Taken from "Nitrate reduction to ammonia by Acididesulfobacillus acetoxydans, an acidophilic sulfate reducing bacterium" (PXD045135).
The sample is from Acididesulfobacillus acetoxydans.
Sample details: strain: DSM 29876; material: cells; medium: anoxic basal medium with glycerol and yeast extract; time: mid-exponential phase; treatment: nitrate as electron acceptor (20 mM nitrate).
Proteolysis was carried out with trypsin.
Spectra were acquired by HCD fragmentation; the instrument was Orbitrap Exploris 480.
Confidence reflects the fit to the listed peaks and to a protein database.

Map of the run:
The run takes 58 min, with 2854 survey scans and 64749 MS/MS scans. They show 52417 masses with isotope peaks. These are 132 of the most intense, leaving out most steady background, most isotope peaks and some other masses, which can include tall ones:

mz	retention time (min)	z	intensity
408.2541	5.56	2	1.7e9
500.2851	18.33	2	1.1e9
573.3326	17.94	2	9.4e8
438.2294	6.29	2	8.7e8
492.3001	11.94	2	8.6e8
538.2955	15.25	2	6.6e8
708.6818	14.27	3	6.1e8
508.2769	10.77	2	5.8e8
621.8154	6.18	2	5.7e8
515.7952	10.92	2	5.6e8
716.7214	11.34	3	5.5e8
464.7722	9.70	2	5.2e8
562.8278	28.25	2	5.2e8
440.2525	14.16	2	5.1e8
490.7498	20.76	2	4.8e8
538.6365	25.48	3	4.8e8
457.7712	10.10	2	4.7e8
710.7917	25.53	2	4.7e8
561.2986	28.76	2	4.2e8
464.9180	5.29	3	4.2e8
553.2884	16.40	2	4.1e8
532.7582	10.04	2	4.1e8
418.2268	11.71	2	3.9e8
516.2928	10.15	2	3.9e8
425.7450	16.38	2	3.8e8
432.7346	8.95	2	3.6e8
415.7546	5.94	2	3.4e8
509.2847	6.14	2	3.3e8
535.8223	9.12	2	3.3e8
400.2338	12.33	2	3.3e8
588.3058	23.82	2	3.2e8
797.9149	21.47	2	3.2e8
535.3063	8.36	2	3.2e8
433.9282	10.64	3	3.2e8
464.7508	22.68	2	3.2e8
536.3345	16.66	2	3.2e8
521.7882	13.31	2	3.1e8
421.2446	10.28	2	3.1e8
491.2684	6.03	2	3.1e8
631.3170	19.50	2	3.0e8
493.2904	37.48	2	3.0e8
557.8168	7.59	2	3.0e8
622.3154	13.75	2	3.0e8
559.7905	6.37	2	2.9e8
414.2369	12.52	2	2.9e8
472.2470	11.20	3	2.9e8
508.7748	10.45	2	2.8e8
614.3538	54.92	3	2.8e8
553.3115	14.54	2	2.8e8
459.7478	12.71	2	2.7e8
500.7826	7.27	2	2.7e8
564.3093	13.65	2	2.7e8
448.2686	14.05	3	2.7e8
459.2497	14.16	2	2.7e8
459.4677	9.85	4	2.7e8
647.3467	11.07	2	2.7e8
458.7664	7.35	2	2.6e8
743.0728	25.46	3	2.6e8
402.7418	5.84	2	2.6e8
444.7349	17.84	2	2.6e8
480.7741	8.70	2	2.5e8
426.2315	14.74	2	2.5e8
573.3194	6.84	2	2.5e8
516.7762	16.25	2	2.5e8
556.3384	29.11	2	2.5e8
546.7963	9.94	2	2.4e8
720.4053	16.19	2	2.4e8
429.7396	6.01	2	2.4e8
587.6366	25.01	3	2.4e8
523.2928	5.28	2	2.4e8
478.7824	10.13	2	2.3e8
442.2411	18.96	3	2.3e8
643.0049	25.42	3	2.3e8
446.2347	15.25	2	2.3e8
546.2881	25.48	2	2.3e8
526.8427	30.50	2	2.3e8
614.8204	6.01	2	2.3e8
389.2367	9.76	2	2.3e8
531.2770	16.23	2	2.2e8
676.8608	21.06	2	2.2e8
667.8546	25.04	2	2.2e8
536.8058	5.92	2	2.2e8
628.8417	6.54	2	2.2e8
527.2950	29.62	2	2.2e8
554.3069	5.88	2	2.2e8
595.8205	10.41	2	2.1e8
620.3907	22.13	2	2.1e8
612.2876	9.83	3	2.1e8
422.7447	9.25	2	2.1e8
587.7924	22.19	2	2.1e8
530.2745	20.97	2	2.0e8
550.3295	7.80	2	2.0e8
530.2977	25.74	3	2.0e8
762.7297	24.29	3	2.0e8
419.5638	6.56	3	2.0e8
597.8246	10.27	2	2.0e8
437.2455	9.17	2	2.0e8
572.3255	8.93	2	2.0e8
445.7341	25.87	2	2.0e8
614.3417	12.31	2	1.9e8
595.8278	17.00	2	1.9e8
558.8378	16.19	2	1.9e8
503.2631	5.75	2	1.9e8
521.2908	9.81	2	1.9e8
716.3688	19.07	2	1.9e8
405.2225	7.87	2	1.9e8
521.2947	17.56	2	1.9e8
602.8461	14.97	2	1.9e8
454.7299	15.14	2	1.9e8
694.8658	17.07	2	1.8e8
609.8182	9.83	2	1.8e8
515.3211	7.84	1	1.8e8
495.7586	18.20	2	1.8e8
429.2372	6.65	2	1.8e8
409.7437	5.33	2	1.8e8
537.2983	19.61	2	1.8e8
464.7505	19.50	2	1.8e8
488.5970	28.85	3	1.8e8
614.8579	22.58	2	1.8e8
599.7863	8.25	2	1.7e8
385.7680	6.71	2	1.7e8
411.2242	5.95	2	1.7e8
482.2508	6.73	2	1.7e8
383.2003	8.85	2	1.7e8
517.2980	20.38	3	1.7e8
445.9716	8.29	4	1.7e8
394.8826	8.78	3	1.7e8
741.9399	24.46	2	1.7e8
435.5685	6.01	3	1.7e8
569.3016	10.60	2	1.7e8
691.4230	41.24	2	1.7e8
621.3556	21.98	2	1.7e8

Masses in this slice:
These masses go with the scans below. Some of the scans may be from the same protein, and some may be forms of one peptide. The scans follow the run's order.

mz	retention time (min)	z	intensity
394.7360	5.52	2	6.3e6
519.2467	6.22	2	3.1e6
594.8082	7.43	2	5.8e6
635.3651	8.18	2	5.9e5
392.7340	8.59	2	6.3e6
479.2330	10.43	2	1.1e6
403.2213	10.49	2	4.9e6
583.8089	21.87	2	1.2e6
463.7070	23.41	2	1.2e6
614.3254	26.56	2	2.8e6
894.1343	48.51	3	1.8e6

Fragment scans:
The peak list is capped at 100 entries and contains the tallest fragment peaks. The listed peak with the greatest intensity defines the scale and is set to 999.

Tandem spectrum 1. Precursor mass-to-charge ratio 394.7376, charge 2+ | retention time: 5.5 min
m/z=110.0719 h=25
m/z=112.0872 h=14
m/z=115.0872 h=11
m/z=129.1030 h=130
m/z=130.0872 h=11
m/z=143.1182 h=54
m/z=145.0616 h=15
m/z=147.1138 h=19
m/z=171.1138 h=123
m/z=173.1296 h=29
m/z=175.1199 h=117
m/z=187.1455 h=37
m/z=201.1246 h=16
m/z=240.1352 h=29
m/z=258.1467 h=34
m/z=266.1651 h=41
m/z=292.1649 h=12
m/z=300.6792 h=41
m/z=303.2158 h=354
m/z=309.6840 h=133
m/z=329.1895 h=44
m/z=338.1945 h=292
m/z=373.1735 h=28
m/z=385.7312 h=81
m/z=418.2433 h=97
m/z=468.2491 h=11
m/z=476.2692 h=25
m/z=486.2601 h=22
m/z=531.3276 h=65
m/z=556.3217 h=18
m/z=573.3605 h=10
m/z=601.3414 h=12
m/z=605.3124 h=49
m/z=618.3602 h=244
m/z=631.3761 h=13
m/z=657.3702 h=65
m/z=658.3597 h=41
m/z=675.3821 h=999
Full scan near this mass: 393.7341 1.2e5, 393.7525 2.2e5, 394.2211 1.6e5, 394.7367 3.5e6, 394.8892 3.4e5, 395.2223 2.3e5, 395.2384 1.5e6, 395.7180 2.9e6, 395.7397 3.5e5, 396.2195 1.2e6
Peptide: IGSLDKR
Reliability: 99%
Other contenders: nothing close
Source protein: Alpha-glucosidase 2 (DEACI_0580, A0A8S0W849)
Ion assignments: 112.0872 is Imm-R-17, 143.1182 is a2, 145.0616 is internal GS, 171.1138 is b2, 173.1296 is internal SL-28, 175.1199 is y1, 201.1246 is internal SL, 240.1352 is b3-18, 258.1467 is b3, 266.1651 is y4^2, 300.6792 is y5-18^2, 303.2158 is y2, 309.6840 is y5^2, 329.1895 is y6-18^2, 338.1945 is y6^2, 373.1735 is internal GSLD, 385.7312 is prec-18^2, 418.2433 is y3, 468.2491 is b5-18, 486.2601 is b5, 531.3276 is y4, 618.3602 is y5, 657.3702 is y6-18, 658.3597 is y6-17, 675.3821 is y6

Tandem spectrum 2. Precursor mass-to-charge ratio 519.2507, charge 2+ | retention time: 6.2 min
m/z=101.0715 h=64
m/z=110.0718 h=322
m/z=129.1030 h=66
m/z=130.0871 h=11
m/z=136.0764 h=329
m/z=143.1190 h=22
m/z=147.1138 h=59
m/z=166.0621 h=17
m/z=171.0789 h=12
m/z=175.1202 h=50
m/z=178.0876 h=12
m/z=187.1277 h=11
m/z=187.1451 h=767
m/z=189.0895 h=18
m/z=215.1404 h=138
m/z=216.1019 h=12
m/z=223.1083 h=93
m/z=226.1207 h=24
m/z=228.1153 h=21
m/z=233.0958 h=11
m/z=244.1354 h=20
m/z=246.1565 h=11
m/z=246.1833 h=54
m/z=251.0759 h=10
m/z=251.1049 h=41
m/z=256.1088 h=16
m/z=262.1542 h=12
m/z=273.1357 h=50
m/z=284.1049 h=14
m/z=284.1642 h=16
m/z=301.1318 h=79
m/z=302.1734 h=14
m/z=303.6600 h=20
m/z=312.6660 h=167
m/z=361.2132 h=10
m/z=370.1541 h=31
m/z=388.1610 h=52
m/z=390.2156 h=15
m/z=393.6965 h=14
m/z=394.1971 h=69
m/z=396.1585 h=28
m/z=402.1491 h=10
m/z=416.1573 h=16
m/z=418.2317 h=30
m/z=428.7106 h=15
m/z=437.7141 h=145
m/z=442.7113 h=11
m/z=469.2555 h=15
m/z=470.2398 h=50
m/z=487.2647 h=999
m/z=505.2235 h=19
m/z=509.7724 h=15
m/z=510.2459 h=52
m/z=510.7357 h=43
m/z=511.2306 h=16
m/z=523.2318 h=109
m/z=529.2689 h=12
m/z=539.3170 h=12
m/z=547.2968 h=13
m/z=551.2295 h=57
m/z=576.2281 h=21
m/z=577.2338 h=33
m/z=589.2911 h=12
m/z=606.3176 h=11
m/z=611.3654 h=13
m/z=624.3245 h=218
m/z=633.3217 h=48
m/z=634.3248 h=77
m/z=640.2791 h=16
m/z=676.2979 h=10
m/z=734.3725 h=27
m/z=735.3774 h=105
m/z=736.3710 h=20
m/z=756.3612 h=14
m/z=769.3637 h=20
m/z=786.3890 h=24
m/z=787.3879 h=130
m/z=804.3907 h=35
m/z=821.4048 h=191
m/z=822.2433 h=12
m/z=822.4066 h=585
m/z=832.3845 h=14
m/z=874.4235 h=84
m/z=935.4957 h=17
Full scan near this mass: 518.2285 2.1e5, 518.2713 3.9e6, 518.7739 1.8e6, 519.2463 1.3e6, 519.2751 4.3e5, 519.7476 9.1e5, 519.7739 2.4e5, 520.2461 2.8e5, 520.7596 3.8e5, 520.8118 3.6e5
Peptide: YSYHPQSR
Reliability: 90%
Other contenders: nothing close
Source protein: Alpha-glucosidase 2 (DEACI_0580, A0A8S0W849)
Ion assignments: 101.0715 is Imm-Q, 110.0718 is Imm-H, 136.0764 is Imm-Y, 175.1202 is y1, 223.1083 is a2, 226.1207 is internal PQ, 233.0958 is b2-18, 244.1354 is y4^2, 251.1049 is b2, 262.1542 is y2, 273.1357 is internal YH-28, 301.1318 is internal YH, 303.6600 is y5-18^2, 312.6660 is y5^2, 370.1541 is internal SYH-18, 388.1610 is internal SYH, 390.2156 is y3, 394.1971 is y6^2, 396.1585 is b3-18, 428.7106 is y7-18^2, 437.7141 is y7^2, 469.2555 is y4-18, 470.2398 is y4-17, 487.2647 is y4, 510.2459 is prec-18^2, 510.7357 is prec-17^2, 523.2318 is a4, 551.2295 is b4, 606.3176 is y5-18, 624.3245 is y5, 787.3879 is y6, 874.4235 is y7
Probable second peptide in the scan: TLSTSQGDVK [z=2] - 147.1138 is y1, 215.1404 is b2, 246.1833 is y2, 302.1734 is b3, 361.2132 is y3, 418.2317 is y4, 633.3217 is y6, 734.3725 is y7, 821.4048 is y8

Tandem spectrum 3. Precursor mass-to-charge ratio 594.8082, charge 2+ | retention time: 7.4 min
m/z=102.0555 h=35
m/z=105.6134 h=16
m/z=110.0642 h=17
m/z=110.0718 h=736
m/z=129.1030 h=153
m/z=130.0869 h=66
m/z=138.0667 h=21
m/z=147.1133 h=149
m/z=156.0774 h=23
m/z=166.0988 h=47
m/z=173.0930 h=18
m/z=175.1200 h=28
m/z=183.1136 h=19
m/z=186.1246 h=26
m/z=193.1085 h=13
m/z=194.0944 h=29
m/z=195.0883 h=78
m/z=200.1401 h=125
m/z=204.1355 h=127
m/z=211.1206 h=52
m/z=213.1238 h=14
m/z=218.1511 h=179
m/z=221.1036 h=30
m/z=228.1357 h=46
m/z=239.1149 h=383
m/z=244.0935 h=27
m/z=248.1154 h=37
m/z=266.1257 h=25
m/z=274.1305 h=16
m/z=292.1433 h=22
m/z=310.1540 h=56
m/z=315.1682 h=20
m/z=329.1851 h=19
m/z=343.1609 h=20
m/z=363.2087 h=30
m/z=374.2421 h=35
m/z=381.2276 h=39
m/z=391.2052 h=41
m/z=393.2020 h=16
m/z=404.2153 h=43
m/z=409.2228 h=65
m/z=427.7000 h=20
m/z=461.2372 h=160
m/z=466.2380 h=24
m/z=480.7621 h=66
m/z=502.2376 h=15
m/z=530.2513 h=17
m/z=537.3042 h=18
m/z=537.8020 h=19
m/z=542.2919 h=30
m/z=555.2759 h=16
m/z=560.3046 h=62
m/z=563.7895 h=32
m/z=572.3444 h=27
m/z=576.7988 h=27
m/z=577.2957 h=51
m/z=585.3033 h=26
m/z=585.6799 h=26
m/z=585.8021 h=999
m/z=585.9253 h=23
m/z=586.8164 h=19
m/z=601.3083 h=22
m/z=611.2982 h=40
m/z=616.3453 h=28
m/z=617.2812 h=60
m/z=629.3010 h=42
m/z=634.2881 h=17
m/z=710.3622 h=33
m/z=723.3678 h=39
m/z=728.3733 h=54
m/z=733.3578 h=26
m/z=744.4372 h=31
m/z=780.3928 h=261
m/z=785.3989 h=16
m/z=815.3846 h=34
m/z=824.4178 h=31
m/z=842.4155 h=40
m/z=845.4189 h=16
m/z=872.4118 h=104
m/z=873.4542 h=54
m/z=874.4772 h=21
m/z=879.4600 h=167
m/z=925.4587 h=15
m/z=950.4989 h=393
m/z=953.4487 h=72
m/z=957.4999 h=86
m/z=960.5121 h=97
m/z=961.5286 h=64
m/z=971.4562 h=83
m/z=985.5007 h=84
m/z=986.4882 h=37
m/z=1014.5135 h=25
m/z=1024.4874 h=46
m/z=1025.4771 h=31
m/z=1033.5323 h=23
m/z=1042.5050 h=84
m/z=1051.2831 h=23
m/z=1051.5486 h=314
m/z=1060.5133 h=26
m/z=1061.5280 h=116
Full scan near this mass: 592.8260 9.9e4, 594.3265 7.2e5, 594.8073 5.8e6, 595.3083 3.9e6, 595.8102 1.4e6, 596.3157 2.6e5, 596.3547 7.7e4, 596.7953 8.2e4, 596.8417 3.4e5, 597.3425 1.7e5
Peptide: HTAVGYVGGEAK
Reliability: 99%
Other contenders: nothing close
Source protein: 4-hydroxy-tetrahydrodipicolinate reductase (DEACI_0846, A0A8S0WLU3)
Ion assignments: 102.0555 is Imm-E, 110.0718 is Imm-H, 129.1030 is y1-18, 130.0869 is y1-17, 147.1133 is y1, 173.0930 is internal TA, 200.1401 is y2-18, 211.1206 is a2, 218.1511 is y2, 221.1036 is b2-18, 228.1357 is internal AVG, 239.1149 is b2, 244.0935 is internal GGE, 292.1433 is b3-18, 310.1540 is b3, 329.1851 is y3-18, 343.1609 is internal VGGE, 381.2276 is a4, 391.2052 is b4-18, 393.2020 is b8^2, 404.2153 is y4, 409.2228 is b4, 461.2372 is y5, 466.2380 is b5, 542.2919 is y6-18, 560.3046 is y6, 585.8021 is prec-18^2, 601.3083 is a6, 611.2982 is b6-18, 629.3010 is b6, 710.3622 is b7-18, 723.3678 is y7, 728.3733 is b7, 780.3928 is y8, 785.3989 is b8, 824.4178 is b9-18, 842.4155 is b9, 879.4600 is y9, 950.4989 is y10, 953.4487 is b10-18, 971.4562 is b10, 1024.4874 is b11-18, 1033.5323 is y11-18, 1042.5050 is b11, 1051.5486 is y11
Probable second peptide in the scan: RQNMSPTGIGK [z=2] - 204.1355 is y2, 374.2421 is y4, 530.2513 is b4, 572.3444 is y6, 617.2812 is b5, 815.3846 is b7, 872.4118 is b8

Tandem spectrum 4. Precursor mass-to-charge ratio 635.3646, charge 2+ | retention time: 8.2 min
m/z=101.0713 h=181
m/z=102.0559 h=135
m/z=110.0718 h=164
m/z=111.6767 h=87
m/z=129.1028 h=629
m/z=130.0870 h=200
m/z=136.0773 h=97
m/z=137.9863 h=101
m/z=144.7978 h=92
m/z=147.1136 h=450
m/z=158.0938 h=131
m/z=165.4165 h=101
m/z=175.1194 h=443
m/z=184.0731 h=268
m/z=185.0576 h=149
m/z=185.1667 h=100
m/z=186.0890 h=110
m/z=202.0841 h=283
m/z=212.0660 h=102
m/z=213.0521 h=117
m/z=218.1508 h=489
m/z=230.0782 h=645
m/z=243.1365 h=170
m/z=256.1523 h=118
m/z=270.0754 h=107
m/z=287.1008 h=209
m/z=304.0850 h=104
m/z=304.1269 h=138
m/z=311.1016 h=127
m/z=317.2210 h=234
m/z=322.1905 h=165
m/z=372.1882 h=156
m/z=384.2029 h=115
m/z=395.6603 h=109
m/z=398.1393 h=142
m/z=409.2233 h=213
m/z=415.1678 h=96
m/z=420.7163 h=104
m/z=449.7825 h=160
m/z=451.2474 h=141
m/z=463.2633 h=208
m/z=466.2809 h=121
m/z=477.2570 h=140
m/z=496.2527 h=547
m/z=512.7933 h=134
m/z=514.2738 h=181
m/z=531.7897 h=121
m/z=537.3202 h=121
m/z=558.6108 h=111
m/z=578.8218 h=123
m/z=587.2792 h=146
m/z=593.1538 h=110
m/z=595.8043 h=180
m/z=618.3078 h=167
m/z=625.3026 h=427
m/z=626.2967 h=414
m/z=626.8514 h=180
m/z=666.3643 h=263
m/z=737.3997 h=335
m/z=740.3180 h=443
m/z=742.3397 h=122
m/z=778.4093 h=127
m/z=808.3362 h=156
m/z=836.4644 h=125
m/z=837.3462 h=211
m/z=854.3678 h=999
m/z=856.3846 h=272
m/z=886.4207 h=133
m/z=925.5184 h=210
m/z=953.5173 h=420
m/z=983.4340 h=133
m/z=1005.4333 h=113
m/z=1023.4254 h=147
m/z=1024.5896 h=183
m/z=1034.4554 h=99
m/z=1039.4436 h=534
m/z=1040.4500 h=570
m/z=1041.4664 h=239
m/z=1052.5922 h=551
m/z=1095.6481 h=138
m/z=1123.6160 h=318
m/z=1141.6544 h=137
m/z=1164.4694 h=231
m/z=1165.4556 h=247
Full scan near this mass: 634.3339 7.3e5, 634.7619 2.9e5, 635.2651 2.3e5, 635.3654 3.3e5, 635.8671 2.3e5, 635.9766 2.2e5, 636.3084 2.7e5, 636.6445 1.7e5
Peptide: IEEQRSPIVAK
Reliability: 90%
Other contenders: nothing close
Source protein: 4-hydroxy-tetrahydrodipicolinate reductase (DEACI_0846, A0A8S0WLU3)
Ion assignments: 101.0713 is Imm-Q, 102.0559 is Imm-E, 129.1028 is y1-18, 130.0870 is y1-17, 147.1136 is y1, 218.1508 is y2, 243.1365 is b2, 317.2210 is y3, 372.1882 is b6^2, 420.7163 is b7^2, 449.7825 is y8^2, 477.2570 is b8^2, 578.8218 is y10^2, 626.8514 is prec-17^2, 925.5184 is a8, 953.5173 is b8, 1024.5896 is a9, 1052.5922 is b9, 1123.6160 is b10
Probable second peptide in the scan: NDGQNDESSFR [z=2] - 175.1194 is y1, 230.0782 is b2, 287.1008 is b3, 322.1905 is y2, 409.2233 is y3, 496.2527 is y4, 854.3678 is y7, 1039.4436 is y9

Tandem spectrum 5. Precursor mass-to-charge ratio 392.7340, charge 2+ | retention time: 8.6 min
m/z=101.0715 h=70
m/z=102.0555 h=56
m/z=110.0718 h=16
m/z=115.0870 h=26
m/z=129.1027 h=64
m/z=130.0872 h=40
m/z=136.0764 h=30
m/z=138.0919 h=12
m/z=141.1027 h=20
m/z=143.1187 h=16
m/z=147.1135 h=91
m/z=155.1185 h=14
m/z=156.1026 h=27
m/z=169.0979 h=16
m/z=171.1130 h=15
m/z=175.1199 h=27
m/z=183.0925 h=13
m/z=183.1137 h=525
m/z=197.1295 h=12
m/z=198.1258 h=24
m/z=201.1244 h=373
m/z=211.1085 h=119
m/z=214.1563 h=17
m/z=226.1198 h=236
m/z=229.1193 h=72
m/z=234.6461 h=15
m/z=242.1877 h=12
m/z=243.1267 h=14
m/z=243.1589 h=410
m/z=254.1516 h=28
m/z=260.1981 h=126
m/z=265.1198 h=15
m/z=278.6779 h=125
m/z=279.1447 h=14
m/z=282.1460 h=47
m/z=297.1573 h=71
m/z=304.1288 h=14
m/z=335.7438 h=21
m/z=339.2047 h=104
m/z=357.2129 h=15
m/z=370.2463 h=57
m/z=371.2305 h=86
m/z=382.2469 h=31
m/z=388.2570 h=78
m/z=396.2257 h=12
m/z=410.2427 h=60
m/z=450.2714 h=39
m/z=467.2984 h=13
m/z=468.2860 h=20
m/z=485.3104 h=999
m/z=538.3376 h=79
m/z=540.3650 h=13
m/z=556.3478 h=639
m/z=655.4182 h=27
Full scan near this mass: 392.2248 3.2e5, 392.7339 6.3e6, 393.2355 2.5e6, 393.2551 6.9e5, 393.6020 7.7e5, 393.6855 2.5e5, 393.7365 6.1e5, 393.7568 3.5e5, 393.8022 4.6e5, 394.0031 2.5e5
Peptide: EVAPQIK
Reliability: 99%
Other contenders: nothing close
Source protein: 4-hydroxy-tetrahydrodipicolinate reductase (DEACI_0846, A0A8S0WLU3)
Ion assignments: 101.0715 is Imm-Q, 102.0555 is a1, 129.1027 is y1-18, 130.0872 is y1-17, 141.1027 is internal AP-28, 143.1187 is internal VA-28, 147.1135 is y1, 169.0979 is internal AP, 171.1130 is internal VA, 198.1258 is internal PQ-28, 201.1244 is a2, 211.1085 is b2-18, 226.1198 is internal PQ, 229.1193 is b2, 234.6461 is y4-17^2, 242.1877 is y2-18, 243.1589 is y4^2, 260.1981 is y2, 278.6779 is y5^2, 282.1460 is b3-18, 297.1573 is internal APQ, 339.2047 is internal PQI, 370.2463 is y3-18, 371.2305 is y3-17, 388.2570 is y3, 396.2257 is internal VAPQ, 410.2427 is internal APQI, 467.2984 is y4-18, 468.2860 is y4-17, 485.3104 is y4, 556.3478 is y5, 655.4182 is y6

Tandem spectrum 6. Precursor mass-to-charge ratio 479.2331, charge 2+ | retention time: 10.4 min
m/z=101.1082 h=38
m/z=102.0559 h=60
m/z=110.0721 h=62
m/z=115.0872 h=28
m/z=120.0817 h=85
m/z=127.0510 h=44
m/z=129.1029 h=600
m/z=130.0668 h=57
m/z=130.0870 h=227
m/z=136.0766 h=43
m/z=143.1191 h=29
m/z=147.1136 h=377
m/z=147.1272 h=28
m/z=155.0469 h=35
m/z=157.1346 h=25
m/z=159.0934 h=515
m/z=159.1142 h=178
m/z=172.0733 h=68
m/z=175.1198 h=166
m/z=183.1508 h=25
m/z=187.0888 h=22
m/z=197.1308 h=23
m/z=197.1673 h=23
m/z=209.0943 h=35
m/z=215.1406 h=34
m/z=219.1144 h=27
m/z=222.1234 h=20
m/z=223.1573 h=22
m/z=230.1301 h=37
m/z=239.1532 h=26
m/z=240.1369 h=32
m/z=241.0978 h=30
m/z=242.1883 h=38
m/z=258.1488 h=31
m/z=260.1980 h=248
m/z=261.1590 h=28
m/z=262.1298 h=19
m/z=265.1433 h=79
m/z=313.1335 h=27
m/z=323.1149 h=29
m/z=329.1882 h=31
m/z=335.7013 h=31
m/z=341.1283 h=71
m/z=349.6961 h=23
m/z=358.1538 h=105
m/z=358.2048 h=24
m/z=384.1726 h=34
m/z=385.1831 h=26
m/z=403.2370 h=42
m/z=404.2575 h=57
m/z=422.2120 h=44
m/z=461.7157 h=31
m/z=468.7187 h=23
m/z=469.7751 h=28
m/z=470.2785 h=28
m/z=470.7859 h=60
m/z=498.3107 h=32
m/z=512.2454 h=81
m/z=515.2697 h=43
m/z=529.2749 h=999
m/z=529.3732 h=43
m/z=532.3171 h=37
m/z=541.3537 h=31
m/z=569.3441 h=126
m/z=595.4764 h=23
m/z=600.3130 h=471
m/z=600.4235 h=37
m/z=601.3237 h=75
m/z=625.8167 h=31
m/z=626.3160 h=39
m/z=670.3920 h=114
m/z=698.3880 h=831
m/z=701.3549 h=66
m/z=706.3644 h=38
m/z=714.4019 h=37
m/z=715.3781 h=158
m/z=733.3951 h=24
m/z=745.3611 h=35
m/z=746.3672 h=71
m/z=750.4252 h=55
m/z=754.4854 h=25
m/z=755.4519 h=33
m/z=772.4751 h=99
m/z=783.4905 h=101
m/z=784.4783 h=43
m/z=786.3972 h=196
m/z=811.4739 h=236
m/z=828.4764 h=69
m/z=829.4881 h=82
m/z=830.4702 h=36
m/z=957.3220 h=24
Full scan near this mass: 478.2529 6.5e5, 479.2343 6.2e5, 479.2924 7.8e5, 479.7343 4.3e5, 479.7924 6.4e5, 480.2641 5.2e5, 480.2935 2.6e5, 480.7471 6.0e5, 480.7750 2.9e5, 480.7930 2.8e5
Peptide: GNWAPQER
Reliability: 95%
Other contenders: nothing close
Source protein: Alpha-glucosidase 2 (DEACI_0580, A0A8S0W849)
Ion assignments: 102.0559 is Imm-E, 155.0469 is b2-17, 159.0934 is Imm-W, 172.0733 is b2, 175.1198 is y1, 265.1433 is y4^2, 341.1283 is b3-17, 358.1538 is b3, 385.1831 is y6-17^2, 512.2454 is y4-17, 529.2749 is y4, 600.3130 is y5, 786.3972 is y6

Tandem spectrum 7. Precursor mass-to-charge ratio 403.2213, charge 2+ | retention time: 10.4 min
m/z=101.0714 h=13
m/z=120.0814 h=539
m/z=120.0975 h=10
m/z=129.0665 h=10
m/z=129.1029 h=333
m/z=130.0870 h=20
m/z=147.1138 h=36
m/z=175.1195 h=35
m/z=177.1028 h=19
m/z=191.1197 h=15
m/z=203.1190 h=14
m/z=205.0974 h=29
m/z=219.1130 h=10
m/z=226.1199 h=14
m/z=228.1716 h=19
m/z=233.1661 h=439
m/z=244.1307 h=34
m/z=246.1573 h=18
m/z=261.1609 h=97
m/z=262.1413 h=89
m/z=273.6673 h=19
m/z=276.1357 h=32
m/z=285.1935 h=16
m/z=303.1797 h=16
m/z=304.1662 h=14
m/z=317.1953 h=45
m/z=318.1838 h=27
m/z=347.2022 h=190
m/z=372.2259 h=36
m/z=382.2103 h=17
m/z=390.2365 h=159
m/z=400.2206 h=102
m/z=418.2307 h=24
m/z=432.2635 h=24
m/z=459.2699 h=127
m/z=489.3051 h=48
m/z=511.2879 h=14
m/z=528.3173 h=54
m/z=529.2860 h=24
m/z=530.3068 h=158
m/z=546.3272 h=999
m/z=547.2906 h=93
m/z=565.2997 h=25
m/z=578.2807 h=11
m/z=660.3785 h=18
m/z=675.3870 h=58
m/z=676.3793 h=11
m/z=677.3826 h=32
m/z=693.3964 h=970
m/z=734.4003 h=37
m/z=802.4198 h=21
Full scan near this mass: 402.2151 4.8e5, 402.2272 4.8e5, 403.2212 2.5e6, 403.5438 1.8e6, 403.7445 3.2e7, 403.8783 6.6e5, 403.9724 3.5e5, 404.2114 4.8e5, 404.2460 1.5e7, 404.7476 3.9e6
Peptide: AGFAGVQR
Reliability: 99%
Other contenders: nothing close
Source protein: Alpha-glucosidase 2 (DEACI_0580, A0A8S0W849)
Ion assignments: 101.0714 is a2, 120.0814 is Imm-F, 129.0665 is b2, 175.1195 is y1, 276.1357 is b3, 303.1797 is y2, 459.2699 is y4, 530.3068 is y5, 677.3826 is y6, 734.4003 is y7
Probable second peptide in the scan: IFGVKDK [z=2] - 147.1138 is y1, 261.1609 is b2, 262.1413 is y2, 318.1838 is b3, 390.2365 is y3, 489.3051 is y4, 546.3272 is y5, 660.3785 is b6, 693.3964 is y6

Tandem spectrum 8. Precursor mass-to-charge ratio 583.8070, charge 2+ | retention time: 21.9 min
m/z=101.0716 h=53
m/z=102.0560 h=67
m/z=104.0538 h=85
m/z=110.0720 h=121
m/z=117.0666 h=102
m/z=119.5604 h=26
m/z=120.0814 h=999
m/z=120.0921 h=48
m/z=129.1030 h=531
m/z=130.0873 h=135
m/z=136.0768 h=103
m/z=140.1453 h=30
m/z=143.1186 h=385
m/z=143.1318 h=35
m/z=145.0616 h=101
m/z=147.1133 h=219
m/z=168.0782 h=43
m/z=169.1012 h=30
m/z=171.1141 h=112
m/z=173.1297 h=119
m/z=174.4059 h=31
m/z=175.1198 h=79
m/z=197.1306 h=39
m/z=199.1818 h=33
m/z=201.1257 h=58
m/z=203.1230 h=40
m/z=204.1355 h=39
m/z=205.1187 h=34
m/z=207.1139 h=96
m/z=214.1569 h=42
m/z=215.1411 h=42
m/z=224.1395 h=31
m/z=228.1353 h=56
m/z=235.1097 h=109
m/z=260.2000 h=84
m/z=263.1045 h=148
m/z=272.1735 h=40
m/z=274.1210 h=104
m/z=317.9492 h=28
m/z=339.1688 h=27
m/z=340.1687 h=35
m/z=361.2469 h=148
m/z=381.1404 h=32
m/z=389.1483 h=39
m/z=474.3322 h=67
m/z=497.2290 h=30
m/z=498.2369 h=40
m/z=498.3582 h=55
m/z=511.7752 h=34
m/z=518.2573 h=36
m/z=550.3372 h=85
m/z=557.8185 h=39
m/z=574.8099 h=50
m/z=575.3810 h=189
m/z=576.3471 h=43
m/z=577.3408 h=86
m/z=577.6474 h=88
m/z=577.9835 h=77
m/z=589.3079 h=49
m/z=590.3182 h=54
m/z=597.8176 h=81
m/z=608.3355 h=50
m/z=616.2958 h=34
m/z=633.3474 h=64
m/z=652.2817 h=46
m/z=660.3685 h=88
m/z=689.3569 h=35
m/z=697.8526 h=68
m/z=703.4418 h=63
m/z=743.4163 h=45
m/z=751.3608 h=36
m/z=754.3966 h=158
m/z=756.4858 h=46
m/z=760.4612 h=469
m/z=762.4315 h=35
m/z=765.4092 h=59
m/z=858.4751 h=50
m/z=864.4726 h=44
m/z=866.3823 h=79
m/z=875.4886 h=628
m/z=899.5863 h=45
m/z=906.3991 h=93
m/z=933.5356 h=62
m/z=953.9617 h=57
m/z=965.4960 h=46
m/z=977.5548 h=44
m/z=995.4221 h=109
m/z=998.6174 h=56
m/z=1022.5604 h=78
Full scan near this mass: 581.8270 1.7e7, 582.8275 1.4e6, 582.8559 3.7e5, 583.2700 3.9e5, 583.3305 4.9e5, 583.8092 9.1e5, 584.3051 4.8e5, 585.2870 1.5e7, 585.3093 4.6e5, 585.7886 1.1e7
Peptide: GSFDGQTLTLK
Reliability: 99%
Other contenders: nothing close
Source protein: Alpha-glucosidase 2 (DEACI_0580, A0A8S0W849)
Ion assignments: 101.0716 is Imm-Q, 117.0666 is a2, 120.0814 is Imm-F, 129.1030 is y1-18, 130.0873 is y1-17, 145.0616 is b2, 147.1133 is y1, 197.1306 is internal TL-18, 207.1139 is internal SF-28, 215.1411 is internal TL, 235.1097 is internal SF, 260.2000 is y2, 263.1045 is internal FD, 274.1210 is b3-18, 361.2469 is y3, 389.1483 is b4-18, 474.3322 is y4, 574.8099 is prec-18^2, 575.3810 is y5, 703.4418 is y6, 760.4612 is y7, 875.4886 is y8, 1022.5604 is y9

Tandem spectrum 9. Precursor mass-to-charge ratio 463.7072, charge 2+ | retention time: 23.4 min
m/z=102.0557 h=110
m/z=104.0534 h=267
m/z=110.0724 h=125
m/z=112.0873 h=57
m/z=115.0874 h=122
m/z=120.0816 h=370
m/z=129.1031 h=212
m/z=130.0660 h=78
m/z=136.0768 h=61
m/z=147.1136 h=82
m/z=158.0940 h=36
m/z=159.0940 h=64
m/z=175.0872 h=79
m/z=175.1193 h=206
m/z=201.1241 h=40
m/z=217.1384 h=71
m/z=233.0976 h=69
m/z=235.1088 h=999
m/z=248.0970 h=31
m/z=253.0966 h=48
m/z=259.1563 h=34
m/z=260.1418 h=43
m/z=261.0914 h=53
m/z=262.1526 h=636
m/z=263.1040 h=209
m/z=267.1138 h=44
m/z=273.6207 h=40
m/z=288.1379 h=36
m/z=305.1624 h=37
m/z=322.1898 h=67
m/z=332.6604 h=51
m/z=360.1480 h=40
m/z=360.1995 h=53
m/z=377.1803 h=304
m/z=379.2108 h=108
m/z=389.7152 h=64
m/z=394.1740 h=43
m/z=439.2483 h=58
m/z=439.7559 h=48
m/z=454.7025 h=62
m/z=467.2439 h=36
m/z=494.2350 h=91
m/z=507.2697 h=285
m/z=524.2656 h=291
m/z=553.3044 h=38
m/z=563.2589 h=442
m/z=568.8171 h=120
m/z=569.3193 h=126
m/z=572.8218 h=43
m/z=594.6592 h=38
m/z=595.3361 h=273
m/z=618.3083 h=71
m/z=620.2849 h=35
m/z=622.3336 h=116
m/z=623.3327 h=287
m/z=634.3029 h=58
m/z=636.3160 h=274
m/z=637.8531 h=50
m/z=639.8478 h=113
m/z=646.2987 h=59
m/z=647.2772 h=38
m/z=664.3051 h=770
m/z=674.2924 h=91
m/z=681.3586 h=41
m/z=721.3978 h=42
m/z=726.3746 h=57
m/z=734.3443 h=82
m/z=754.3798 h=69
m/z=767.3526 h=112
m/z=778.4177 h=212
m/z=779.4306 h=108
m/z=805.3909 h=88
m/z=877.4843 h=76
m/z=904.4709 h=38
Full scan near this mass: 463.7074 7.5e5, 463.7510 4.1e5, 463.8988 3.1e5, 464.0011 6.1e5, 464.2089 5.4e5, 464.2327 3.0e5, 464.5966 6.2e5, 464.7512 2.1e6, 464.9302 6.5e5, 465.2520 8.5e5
Peptide: DFTWDSR
Reliability: 99%
Other contenders: nothing close
Source protein: Alpha-glucosidase 2 (DEACI_0580, A0A8S0W849)
Ion assignments: 112.0873 is Imm-R-17, 120.0816 is Imm-F, 158.0940 is y1-17, 159.0940 is Imm-W, 175.1193 is y1, 235.1088 is a2, 260.1418 is internal TW-28, 262.1526 is y2, 263.1040 is b2, 273.6207 is y4-17^2, 288.1379 is internal TW, 332.6604 is y5^2, 360.1480 is y3-17, 377.1803 is y3, 454.7025 is prec-18^2, 563.2589 is y4, 646.2987 is y5-18, 647.2772 is y5-17, 664.3051 is y5
Probable second peptide in the scan: RFYGVMEGQFR [z=3] - 322.1898 is y2, 467.2439 is b3, 507.2697 is y4, 524.2656 is b4, 623.3327 is b5, 636.3160 is y5, 754.3798 is b6, 767.3526 is y6

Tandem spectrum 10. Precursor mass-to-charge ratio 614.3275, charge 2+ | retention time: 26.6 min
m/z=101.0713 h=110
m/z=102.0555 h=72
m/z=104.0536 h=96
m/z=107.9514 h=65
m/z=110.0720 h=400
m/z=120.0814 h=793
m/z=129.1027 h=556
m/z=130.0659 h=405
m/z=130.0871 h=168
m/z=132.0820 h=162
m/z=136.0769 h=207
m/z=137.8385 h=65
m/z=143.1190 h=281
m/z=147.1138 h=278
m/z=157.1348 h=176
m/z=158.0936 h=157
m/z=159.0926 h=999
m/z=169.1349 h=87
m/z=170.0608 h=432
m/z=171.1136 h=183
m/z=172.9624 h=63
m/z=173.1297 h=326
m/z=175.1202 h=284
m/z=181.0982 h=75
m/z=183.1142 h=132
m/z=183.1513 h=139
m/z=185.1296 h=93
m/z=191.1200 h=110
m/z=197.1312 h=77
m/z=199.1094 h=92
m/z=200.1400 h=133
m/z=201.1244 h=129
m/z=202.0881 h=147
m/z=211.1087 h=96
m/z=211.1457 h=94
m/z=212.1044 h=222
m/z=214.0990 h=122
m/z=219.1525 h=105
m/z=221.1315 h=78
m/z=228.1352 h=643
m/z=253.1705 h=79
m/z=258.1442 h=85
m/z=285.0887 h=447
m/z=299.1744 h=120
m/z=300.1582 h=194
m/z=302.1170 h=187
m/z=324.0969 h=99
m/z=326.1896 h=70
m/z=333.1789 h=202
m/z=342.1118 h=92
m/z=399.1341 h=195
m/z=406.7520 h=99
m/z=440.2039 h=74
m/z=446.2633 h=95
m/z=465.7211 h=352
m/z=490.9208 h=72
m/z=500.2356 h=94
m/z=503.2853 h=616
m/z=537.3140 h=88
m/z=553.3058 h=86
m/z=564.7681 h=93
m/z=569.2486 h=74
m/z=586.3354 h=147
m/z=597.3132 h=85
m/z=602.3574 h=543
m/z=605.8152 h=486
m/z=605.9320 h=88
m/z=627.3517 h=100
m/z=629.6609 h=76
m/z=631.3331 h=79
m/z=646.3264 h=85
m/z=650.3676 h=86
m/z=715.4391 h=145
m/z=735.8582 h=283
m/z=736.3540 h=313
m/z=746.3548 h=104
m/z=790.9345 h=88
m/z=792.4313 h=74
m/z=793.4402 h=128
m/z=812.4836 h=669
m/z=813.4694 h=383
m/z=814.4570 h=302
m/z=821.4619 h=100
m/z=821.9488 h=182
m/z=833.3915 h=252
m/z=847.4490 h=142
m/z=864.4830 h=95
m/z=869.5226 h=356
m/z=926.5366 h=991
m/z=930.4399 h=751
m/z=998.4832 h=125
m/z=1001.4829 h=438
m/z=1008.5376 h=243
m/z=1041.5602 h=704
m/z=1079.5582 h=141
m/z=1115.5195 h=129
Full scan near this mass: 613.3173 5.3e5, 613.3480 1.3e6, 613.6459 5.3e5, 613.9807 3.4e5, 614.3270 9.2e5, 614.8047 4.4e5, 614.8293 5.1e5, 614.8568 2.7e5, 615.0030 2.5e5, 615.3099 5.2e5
Peptide: WDGGPIVGLGEK
Reliability: 99%
Other contenders: nothing close
Source protein: Alpha-glucosidase 2 (DEACI_0580, A0A8S0W849)
Ion assignments: 102.0555 is Imm-E, 129.1027 is y1-18, 130.0871 is y1-17, 147.1138 is y1, 159.0926 is Imm-W, 212.1044 is internal GGP, 228.1352 is internal GLG, 258.1442 is y2-18, 300.1582 is internal LGE, 302.1170 is b2, 333.1789 is y3, 406.7520 is y8^2, 446.2633 is y4, 503.2853 is y5, 602.3574 is y6, 605.8152 is prec-17^2, 715.4391 is y7, 812.4836 is y8, 869.5226 is y9, 926.5366 is y10, 1041.5602 is y11

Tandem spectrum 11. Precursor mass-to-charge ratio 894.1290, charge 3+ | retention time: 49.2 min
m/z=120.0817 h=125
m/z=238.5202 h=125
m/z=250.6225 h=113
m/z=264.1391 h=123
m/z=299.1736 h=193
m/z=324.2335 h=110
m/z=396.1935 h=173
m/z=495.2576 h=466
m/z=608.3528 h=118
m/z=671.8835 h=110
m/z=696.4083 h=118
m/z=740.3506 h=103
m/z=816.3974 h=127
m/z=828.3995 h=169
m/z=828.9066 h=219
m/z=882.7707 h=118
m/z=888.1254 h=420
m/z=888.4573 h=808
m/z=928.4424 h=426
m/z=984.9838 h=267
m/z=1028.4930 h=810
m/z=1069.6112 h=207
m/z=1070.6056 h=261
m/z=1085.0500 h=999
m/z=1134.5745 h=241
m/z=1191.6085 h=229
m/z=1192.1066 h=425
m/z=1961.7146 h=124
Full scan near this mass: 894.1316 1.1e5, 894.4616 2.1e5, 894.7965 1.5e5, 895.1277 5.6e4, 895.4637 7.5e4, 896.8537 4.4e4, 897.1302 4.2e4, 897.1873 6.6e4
Peptide: QGLNVISIAEEMAYPYAREEGLAR
Reliability: 90%
Other contenders: nothing close
Source protein: 4-hydroxy-tetrahydrodipicolinate reductase (DEACI_0846, A0A8S0WLU3)
Ion assignments: 299.1736 is b3, 396.1935 is b4-17, 495.2576 is b5-17, 608.3528 is b6-17, 828.3995 is y14^2, 828.9066 is y14^2 13C, 888.1254 is prec-18^3, 888.4573 is prec-17^3, 928.4424 is y16^2, 984.9838 is y17^2, 1028.4930 is y18^2, 1085.0500 is y19^2, 1134.5745 is y20^2, 1191.6085 is y21^2, 1192.1066 is y21^2 13C

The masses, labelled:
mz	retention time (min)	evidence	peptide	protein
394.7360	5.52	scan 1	IGSLDKR	Alpha-glucosidase 2 (A0A8S0W849)
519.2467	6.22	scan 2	YSYHPQSR	Alpha-glucosidase 2 (A0A8S0W849)
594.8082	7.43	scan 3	HTAVGYVGGEAK	4-hydroxy-tetrahydrodipicolinate reductase (A0A8S0WLU3)
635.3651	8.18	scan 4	IEEQRSPIVAK	4-hydroxy-tetrahydrodipicolinate reductase (A0A8S0WLU3)
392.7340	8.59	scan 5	EVAPQIK	4-hydroxy-tetrahydrodipicolinate reductase (A0A8S0WLU3)
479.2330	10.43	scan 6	GNWAPQER	Alpha-glucosidase 2 (A0A8S0W849)
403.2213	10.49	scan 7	AGFAGVQR	Alpha-glucosidase 2 (A0A8S0W849)
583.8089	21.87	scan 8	GSFDGQTLTLK	Alpha-glucosidase 2 (A0A8S0W849)
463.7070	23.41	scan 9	DFTWDSR	Alpha-glucosidase 2 (A0A8S0W849)
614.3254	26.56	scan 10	WDGGPIVGLGEK	Alpha-glucosidase 2 (A0A8S0W849)
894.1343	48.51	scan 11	QGLNVISIAEEMAYPYAREEGLAR	4-hydroxy-tetrahydrodipicolinate reductase (A0A8S0WLU3)

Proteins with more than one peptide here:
- Scans 1, 2, 6, 7, 8, 9 and 10: 7 peptides of Alpha-glucosidase 2 (DEACI_0580, A0A8S0W849). These scans cover residues 132-150, 253-260, 290-296, 453-460, 713-723 and 728-735 of its 778 residues.
- Scans 3, 4, 5 and 11: 4 peptides of 4-hydroxy-tetrahydrodipicolinate reductase (DEACI_0846, A0A8S0WLU3). These scans cover residues 96-102, 107-130, 232-242 and 262-273 of its 361 residues.